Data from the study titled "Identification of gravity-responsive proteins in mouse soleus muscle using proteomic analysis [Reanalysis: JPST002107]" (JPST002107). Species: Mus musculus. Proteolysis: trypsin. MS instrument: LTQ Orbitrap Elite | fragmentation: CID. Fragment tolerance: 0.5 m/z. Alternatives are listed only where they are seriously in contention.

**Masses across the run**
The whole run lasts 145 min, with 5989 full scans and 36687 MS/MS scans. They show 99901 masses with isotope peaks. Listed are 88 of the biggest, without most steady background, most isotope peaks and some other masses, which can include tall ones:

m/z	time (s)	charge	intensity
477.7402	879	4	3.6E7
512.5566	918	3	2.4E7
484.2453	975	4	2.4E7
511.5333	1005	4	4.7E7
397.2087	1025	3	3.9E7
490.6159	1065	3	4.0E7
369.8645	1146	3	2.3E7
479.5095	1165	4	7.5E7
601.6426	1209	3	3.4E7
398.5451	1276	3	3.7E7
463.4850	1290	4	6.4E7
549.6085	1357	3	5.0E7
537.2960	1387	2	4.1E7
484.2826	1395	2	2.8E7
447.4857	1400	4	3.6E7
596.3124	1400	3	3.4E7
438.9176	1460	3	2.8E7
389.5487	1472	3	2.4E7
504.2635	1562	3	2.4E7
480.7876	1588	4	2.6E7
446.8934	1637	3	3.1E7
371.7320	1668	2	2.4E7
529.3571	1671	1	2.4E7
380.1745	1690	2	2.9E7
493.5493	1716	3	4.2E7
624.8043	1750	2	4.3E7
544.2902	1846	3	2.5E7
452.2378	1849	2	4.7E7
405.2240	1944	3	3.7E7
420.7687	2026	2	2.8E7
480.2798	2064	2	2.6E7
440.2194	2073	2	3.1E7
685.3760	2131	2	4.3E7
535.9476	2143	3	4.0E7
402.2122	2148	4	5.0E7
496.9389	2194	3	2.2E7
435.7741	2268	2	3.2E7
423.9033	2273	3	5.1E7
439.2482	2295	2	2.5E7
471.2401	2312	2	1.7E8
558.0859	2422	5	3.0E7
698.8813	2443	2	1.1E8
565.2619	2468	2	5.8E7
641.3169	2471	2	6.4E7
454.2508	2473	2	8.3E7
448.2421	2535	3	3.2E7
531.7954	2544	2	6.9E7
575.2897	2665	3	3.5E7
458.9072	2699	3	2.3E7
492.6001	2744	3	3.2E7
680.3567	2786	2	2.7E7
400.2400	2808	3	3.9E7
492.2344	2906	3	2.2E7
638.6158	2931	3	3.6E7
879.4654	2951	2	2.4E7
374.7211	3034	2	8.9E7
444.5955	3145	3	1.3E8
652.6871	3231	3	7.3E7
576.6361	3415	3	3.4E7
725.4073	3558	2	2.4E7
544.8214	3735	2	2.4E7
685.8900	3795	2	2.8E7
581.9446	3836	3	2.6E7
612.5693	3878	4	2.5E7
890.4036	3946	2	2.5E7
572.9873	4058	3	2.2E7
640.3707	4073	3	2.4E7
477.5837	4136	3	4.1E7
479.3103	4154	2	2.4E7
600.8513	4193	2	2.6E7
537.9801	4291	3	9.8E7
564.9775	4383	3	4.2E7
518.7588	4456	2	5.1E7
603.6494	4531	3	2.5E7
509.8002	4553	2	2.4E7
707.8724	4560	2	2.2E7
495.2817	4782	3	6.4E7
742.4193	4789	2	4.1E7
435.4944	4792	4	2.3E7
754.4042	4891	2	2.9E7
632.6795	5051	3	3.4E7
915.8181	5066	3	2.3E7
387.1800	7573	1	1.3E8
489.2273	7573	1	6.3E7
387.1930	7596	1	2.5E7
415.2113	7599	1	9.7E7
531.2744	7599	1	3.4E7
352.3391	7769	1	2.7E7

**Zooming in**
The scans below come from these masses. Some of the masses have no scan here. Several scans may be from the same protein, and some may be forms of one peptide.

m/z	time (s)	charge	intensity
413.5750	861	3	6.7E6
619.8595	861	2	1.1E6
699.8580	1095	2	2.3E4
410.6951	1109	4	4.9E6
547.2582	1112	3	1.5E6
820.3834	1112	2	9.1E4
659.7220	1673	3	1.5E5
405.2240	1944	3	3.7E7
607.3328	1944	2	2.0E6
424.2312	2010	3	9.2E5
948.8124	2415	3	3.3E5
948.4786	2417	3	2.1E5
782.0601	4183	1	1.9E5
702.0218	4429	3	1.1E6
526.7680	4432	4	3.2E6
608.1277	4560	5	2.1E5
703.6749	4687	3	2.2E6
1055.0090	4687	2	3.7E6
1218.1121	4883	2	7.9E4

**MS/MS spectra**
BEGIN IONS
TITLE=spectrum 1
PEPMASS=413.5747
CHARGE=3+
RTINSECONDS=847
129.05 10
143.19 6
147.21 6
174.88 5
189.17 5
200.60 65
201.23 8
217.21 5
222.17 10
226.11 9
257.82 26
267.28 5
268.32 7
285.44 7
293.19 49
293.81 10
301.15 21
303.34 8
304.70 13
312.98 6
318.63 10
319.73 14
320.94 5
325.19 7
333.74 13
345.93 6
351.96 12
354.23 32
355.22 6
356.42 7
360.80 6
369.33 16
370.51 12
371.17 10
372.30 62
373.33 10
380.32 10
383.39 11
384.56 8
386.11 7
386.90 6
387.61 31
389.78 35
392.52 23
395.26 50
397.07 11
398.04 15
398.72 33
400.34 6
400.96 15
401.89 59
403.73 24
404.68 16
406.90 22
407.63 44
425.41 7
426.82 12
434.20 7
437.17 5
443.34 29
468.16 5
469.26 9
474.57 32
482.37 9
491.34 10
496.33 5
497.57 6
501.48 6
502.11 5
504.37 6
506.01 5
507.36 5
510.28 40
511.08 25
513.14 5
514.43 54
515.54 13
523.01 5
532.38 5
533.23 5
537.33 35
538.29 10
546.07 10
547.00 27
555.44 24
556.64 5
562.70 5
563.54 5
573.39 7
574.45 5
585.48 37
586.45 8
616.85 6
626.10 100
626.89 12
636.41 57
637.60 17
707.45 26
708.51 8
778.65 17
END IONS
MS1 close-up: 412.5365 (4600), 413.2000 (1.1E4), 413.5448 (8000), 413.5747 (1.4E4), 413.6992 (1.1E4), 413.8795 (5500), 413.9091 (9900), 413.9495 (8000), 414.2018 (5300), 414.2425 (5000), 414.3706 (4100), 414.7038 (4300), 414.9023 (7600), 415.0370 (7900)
Assignment: EEKPAVAAAPKK, 0.99
Protein: Alpha-crystallin B chain (Cryab, P23927)
Peaks accounted for: [(147.21, "y1"), (257.82, "y5^2"), (293.19, "y6^2"), (372.30, "y3"), (373.33, "y3+i"), (398.72, "b8^2"), (407.63, "prec-H2O^3"), (426.82, "y9^2"), (443.34, "y4"), (514.43, "y5"), (515.54, "y5+i"), (537.33, "b5-H2O"), (538.29, "b5-H2O+i"), (555.44, "b5 or y11^2"), (585.48, "y6"), (586.45, "y6+i"), (707.45, "b7-H2O"), (708.51, "b7-H2O+i")]

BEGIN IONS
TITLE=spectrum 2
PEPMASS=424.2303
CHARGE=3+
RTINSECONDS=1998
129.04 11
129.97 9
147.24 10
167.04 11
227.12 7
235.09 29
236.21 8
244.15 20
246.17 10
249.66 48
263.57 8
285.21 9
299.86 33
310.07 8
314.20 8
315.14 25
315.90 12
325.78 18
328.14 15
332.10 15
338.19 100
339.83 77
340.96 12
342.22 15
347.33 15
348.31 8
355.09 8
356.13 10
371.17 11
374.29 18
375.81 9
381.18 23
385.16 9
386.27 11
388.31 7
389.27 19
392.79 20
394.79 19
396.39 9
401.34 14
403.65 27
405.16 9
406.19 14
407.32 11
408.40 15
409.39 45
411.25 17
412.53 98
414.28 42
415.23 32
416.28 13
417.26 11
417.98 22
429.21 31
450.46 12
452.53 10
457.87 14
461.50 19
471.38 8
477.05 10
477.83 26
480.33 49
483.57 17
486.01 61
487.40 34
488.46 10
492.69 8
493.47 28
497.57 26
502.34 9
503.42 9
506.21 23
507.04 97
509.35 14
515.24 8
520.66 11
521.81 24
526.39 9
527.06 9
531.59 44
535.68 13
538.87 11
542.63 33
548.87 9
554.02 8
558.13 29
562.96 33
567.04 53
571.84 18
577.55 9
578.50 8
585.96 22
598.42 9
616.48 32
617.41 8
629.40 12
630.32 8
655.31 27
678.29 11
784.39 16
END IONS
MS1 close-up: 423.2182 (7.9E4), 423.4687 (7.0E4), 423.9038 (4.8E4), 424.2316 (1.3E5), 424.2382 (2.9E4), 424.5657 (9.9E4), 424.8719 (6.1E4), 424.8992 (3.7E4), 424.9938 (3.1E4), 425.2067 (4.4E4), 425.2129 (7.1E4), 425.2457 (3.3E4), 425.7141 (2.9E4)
Assignment: H(cam)FSPEELKVK, 0.40 / (cam)-HFSPEELKVK, 0.35
The peaks do not settle the modification site.
Protein: Alpha-crystallin B chain (Cryab, P23927), if the peptide is right
Peaks accounted for, taking the likeliest candidate: [(147.24, "y1"), (246.17, "y2"), (263.57, "b4^2"), (314.20, "a2"), (328.14, "b5^2"), (342.22, "b2"), (374.29, "y3"), (392.79, "b6^2"), (411.25, "b3-H2O"), (429.21, "b3"), (487.40, "y4"), (488.46, "y4+i"), (526.39, "b4"), (538.87, "y9^2"), (554.02, "b9-H2O^2"), (562.96, "b9^2"), (616.48, "y5"), (617.41, "y5+i"), (655.31, "b5"), (784.39, "b6")]

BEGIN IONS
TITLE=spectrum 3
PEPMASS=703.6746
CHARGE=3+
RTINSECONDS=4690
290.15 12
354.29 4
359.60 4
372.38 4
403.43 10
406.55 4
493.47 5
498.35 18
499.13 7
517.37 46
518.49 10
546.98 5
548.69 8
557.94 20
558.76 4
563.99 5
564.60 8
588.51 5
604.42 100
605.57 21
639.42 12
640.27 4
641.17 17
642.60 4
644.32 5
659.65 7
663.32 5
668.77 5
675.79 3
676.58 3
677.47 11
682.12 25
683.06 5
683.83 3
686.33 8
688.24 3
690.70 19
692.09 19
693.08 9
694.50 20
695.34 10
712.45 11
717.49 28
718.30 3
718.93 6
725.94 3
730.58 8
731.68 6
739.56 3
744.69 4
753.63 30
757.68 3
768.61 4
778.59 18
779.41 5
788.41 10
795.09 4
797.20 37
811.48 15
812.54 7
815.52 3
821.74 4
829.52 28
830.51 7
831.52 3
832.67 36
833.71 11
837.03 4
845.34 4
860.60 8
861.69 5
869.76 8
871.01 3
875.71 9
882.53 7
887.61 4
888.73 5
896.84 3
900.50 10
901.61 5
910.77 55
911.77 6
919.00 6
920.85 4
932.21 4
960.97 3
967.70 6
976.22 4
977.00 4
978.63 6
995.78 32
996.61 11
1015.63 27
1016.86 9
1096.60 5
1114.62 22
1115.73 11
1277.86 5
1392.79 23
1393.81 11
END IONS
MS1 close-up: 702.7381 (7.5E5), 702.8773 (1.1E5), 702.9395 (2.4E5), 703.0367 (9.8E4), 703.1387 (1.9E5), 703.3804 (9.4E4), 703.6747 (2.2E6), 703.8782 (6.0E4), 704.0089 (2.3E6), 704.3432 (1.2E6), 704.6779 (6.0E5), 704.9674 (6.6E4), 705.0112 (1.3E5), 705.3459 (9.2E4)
Assignment: GTGGVDTAAVADVYDISNIDR, 0.99
Protein: Creatine kinase S-type, mitochondrial (Ckmt2, Q6P8J7)
Peaks accounted for: [(290.15, "y2"), (354.29, "b5-H2O"), (372.38, "b5"), (403.43, "y3"), (498.35, "y8^2"), (517.37, "y4"), (518.49, "y4+i"), (557.94, "b13^2"), (588.51, "b7"), (604.42, "y5"), (639.42, "b14^2"), (641.17, "y11^2"), (690.70, "y12^2"), (712.45, "b9-H2O"), (717.49, "y6"), (718.30, "y6+i"), (725.94, "y13^2"), (730.58, "b9"), (753.63, "b16^2"), (797.20, "b17^2"), (811.48, "b10-H2O"), (812.54, "b10-H2O+i"), (815.52, "y7-NH3"), (829.52, "b10"), (830.51, "b10+i"), (832.67, "y7"), (833.71, "y7+i"), (869.76, "y16^2"), (882.53, "b11-H2O"), (900.50, "b11"), (910.77, "b19^2"), (976.22, "y19^2"), (995.78, "y8"), (996.61, "y8+i"), (1015.63, "b12"), (1096.60, "b13-H2O"), (1114.62, "b13"), (1115.73, "b13+i"), (1392.79, "b15"), (1393.81, "b15+i")]

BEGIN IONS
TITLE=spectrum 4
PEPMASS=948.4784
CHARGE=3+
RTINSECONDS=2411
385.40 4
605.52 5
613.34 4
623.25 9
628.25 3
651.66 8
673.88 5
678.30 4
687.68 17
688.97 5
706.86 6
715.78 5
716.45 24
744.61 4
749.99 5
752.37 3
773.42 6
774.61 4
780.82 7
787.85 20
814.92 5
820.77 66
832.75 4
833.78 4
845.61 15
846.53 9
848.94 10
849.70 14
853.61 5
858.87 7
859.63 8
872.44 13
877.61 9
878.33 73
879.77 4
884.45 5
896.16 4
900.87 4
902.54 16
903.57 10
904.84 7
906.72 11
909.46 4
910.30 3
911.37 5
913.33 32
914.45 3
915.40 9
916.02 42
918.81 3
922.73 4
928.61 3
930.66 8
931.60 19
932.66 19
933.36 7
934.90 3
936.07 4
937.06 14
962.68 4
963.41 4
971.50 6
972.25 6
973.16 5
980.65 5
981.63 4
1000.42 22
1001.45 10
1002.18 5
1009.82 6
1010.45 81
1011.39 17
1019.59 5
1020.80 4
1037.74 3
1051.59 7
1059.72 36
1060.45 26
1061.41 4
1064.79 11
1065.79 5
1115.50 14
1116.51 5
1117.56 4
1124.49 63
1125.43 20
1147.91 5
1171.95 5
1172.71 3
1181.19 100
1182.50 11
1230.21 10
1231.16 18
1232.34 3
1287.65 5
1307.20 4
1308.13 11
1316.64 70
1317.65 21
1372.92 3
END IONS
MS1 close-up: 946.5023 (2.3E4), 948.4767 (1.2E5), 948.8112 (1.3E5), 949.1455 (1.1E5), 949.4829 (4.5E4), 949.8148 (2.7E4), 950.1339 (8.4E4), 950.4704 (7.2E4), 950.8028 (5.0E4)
Assignment: unassigned

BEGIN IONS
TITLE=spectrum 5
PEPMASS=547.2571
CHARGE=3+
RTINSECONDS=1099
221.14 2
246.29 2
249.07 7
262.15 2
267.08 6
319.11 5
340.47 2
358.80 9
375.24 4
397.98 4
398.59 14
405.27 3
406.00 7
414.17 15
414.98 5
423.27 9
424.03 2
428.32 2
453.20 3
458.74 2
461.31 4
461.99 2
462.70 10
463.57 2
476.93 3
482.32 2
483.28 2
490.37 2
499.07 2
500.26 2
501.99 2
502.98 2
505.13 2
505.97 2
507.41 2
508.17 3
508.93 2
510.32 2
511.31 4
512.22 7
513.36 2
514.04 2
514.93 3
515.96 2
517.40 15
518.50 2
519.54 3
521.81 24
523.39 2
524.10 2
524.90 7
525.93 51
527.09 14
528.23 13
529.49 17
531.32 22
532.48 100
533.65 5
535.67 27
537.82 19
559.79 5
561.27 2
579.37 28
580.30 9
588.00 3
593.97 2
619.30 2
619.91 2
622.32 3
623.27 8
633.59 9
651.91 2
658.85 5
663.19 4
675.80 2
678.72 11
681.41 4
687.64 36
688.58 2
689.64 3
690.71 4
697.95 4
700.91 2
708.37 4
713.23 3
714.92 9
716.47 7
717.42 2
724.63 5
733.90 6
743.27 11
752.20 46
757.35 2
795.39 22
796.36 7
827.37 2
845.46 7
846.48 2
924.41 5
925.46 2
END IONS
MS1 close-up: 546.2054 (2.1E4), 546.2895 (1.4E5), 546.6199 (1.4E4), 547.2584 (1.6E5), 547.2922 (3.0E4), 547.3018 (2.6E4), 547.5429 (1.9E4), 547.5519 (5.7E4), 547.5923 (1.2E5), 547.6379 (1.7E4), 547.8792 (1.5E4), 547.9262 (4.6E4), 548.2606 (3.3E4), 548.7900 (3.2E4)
Assignment: HEERQDEHGFISR, 0.99
Protein: Alpha-crystallin B chain (Cryab, P23927)
Peaks accounted for: [(267.08, "b2"), (358.80, "y6^2"), (375.24, "y3"), (398.59, "b6^2"), (423.27, "y7^2"), (462.70, "b7^2"), (531.32, "b8^2"), (579.37, "y5"), (580.30, "y5+i"), (633.59, "b10^2"), (687.64, "y11^2"), (716.47, "y6"), (717.42, "y6+i"), (752.20, "y12^2"), (795.39, "b6"), (796.36, "b6+i"), (845.46, "y7"), (846.48, "y7+i"), (924.41, "b7"), (925.46, "b7+i")]

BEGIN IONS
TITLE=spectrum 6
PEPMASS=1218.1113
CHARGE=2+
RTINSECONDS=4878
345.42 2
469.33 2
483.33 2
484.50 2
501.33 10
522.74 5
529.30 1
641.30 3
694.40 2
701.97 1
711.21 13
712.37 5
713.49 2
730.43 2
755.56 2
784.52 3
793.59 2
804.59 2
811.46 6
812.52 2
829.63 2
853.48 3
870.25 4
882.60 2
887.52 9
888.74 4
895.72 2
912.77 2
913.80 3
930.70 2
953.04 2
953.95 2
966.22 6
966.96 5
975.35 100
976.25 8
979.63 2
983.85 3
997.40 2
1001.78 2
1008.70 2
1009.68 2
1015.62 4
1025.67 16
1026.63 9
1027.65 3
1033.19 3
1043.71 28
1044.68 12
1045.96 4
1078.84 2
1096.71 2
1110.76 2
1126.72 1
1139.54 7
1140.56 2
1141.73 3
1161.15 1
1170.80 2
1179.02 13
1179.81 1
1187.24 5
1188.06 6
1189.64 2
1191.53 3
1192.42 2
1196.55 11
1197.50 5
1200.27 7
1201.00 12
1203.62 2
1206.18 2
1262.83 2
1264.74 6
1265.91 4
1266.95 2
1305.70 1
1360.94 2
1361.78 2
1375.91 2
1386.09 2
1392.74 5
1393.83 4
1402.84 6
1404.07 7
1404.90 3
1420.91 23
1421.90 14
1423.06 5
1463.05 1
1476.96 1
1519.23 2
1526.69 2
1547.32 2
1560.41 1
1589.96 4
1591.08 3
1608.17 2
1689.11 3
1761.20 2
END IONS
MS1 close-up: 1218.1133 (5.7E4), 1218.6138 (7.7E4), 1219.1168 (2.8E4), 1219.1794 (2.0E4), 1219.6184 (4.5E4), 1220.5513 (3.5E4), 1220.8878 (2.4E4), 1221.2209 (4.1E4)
Compared with scan 3, the neutral mass is about 326.21 Da heavier. Recurring here: scan 3's b10, b12 and b15. Shifted by that mass: that scan's y6 to 1043.71 (y9 here).
Assignment: GTGGVDTAAVADVYDISNIDRIGR, 0.99
Protein: Creatine kinase S-type, mitochondrial (Ckmt2, Q6P8J7)
Peaks accounted for: [(501.33, "y4"), (641.30, "b8-H2O"), (711.21, "y12^2"), (811.46, "b10-H2O"), (812.52, "b10-H2O+i"), (829.63, "b10"), (882.60, "b11-H2O"), (975.35, "y18^2"), (1015.62, "b12"), (1025.67, "y9-H2O"), (1026.63, "y9-H2O+i"), (1043.71, "y9"), (1044.68, "y9+i"), (1096.71, "b13-H2O"), (1141.73, "y10-NH3"), (1392.74, "b15"), (1393.83, "b15+i"), (1402.84, "y12-H2O"), (1420.91, "y12"), (1421.90, "y12+i"), (1589.96, "y14-NH3"), (1591.08, "y14-NH3+i")]

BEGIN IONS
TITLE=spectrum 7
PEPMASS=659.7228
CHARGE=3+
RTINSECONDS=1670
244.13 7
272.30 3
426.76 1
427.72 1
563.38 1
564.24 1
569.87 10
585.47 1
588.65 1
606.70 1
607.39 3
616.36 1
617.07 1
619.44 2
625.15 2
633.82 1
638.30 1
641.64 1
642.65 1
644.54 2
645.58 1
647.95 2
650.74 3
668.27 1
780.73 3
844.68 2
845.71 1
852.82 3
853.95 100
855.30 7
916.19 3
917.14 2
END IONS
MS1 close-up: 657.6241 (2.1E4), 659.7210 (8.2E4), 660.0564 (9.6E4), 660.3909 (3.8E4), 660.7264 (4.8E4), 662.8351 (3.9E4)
Assignment: (cam)-TIPITREEKPAVAAAPKK, 0.35
Protein: Alpha-crystallin B chain (Cryab, P23927), if the peptide is right
Peaks accounted for: [(244.13, "a2"), (272.30, "b2"), (607.39, "y17^3"), (844.68, "y16-H2O^2"), (853.95, "y16^2"), (916.19, "b17^2")]

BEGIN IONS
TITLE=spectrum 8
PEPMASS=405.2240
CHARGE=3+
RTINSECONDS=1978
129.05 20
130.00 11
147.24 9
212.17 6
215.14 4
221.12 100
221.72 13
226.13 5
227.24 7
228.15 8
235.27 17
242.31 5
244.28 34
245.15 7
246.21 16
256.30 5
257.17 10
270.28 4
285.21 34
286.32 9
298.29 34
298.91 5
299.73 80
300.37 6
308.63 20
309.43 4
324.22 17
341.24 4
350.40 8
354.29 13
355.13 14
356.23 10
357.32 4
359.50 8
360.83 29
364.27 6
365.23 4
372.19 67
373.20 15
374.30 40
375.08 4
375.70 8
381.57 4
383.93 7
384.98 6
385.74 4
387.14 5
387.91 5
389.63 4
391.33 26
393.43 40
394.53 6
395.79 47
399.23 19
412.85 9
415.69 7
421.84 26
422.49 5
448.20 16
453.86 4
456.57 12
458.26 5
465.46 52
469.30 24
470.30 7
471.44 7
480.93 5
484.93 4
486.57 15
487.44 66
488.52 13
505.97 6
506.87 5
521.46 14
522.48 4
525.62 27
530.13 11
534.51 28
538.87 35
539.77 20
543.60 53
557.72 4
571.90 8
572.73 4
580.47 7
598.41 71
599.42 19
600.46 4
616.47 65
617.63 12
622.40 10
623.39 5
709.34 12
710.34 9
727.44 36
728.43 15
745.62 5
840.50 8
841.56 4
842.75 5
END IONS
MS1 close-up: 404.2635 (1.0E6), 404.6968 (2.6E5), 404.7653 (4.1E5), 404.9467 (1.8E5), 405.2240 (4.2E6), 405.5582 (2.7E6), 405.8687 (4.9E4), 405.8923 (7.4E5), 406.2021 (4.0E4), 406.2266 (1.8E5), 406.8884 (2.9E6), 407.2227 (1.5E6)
Assignment: HFSPEELKVK, 0.99
Protein: Alpha-crystallin B chain (Cryab, P23927)
Peaks accounted for: [(147.24, "y1"), (235.27, "b4^2"), (244.28, "y4^2"), (246.21, "y2"), (257.17, "a2"), (285.21, "b2"), (299.73, "b5^2"), (372.19, "b3"), (374.30, "y3"), (421.84, "y7^2"), (465.46, "y8^2"), (469.30, "b4"), (470.30, "b4+i"), (484.93, "b8^2"), (487.44, "y4"), (488.52, "y4+i"), (534.51, "b9^2"), (538.87, "y9^2"), (598.41, "b5"), (599.42, "b5+i"), (616.47, "y5"), (617.63, "y5+i"), (709.34, "b6-H2O"), (727.44, "b6"), (728.43, "b6+i"), (745.62, "y6"), (840.50, "b7"), (841.56, "b7+i")]

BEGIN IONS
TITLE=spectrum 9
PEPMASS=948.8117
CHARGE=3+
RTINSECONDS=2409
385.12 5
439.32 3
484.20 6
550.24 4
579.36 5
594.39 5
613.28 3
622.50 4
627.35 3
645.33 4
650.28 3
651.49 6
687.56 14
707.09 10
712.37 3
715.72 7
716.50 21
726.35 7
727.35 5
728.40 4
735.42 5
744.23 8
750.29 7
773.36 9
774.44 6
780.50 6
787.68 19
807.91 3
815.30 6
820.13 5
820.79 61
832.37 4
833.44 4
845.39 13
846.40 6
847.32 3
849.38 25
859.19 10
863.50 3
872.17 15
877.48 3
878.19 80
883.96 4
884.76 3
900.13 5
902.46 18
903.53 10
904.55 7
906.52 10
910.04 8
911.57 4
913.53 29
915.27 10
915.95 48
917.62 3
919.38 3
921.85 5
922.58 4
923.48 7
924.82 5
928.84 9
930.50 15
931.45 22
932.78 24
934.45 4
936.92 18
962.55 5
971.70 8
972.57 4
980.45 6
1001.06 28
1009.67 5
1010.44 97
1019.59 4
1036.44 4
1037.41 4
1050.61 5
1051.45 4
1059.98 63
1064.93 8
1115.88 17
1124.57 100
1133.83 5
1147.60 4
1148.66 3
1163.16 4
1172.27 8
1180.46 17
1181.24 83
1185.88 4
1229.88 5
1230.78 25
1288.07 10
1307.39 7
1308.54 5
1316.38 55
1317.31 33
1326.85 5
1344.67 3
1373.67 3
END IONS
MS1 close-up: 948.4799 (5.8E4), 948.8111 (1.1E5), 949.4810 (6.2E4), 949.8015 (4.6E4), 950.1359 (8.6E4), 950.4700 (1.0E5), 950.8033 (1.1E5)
Assignment: no confident match

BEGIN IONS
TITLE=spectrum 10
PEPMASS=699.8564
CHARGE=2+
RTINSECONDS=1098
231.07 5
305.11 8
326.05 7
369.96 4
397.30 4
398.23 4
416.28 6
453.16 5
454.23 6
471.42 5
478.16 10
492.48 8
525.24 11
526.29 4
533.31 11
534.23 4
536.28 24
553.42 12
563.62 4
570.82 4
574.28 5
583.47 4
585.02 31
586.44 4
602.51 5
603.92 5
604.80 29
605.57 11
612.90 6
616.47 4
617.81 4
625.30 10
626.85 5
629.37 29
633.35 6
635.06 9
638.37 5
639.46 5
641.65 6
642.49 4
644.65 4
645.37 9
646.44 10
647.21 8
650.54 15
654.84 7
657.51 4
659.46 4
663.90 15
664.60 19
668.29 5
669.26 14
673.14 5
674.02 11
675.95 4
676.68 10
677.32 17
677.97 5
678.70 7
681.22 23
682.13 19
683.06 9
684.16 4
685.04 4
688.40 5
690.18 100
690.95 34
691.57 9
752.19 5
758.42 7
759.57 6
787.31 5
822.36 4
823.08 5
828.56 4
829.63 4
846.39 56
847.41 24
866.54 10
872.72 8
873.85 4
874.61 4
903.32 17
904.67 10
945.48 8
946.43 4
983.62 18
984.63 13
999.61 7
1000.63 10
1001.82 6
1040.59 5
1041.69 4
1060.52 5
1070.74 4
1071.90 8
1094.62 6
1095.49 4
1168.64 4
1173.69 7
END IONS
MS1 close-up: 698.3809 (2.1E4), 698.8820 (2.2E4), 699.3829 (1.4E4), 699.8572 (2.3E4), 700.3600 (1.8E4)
Assignment: VMK(cam)HPTDLDASK, 0.70
Protein: Creatine kinase S-type, mitochondrial (Ckmt2, Q6P8J7), if the peptide is right
Peaks accounted for: [(231.07, "b2"), (398.23, "b3-H2O"), (416.28, "b3"), (533.31, "y5"), (534.23, "y5+i"), (536.28, "b4-NH3"), (553.42, "b4"), (585.02, "y10^2"), (633.35, "b5-NH3"), (650.54, "b5"), (828.56, "y8-H2O"), (846.39, "y8"), (847.41, "y8+i"), (866.54, "b7"), (983.62, "y9"), (984.63, "y9+i"), (1094.62, "b9"), (1095.49, "b9+i"), (1168.64, "y10")]

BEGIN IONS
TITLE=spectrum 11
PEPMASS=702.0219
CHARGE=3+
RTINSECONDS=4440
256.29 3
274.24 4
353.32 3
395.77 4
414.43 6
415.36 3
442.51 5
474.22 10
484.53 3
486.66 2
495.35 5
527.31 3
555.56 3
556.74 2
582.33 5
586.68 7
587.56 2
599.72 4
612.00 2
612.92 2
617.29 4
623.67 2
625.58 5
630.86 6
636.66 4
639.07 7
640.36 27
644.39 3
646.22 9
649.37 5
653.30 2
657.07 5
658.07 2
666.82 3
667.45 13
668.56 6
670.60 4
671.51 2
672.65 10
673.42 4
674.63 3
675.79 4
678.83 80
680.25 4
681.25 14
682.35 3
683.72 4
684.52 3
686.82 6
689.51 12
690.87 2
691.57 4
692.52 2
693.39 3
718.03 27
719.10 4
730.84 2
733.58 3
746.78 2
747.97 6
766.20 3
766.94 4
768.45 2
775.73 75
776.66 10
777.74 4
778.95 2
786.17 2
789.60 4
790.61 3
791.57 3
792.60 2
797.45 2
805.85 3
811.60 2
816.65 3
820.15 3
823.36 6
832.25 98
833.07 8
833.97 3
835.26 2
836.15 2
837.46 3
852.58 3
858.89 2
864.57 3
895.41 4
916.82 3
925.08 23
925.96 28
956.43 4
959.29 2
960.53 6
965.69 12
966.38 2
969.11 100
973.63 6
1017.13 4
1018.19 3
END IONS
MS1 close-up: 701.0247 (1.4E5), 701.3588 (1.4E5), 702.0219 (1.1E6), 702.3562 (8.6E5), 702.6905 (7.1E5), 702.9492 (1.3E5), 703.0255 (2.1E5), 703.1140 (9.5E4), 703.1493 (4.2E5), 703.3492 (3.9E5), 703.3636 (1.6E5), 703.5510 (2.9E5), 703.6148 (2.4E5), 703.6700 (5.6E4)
Assignment: APSWIDTGLSEMRLEKDR, 0.99
Protein: Alpha-crystallin B chain (Cryab, P23927)
Peaks accounted for: [(474.22, "y7^2"), (646.22, "y16^3"), (667.45, "y11^2"), (678.83, "y17^3"), (718.03, "y12^2"), (775.73, "y13^2"), (832.25, "y14^2"), (925.08, "y15^2"), (965.69, "b17^2")]

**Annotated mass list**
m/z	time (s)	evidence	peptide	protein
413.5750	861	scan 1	EEKPAVAAAPKK	Cryab
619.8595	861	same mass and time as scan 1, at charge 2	EEKPAVAAAPKK	Cryab
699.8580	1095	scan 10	VMK(cam)HPTDLDASK (uncertain)	Ckmt2, if the peptide is right
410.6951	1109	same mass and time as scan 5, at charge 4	HEERQDEHGFISR	Cryab
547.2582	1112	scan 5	HEERQDEHGFISR	Cryab
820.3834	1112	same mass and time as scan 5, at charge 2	HEERQDEHGFISR	Cryab
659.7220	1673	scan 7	(cam)-TIPITREEKPAVAAAPKK (only a guess)	Cryab, if the peptide is right
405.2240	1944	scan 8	HFSPEELKVK	Cryab
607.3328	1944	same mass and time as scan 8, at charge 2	HFSPEELKVK	Cryab
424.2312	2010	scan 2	H(cam)FSPEELKVK (only a guess)	Cryab, if the peptide is right
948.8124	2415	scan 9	unlabelled	-
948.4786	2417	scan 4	unlabelled	-
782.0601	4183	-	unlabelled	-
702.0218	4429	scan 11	APSWIDTGLSEMRLEKDR	Cryab
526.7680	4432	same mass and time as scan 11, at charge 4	APSWIDTGLSEMRLEKDR	Cryab
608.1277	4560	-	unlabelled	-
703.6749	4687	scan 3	GTGGVDTAAVADVYDISNIDR	Ckmt2
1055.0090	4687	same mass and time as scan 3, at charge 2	GTGGVDTAAVADVYDISNIDR	Ckmt2
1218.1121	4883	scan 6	GTGGVDTAAVADVYDISNIDRIGR	Ckmt2

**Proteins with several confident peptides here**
- Scans 1, 5, 8 and 11: 4 peptides of Alpha-crystallin B chain (Cryab, P23927). These scans cover residues 57-74, 83-92, 104-116 and 164-175 of its 175 residues. Scans 2 and 7 may belong here too.
- Scans 3 and 6: 2 peptides of Creatine kinase S-type, mitochondrial (Ckmt2, Q6P8J7). These scans cover residues 355-378 of its 419 residues. Scan 10 may belong here too.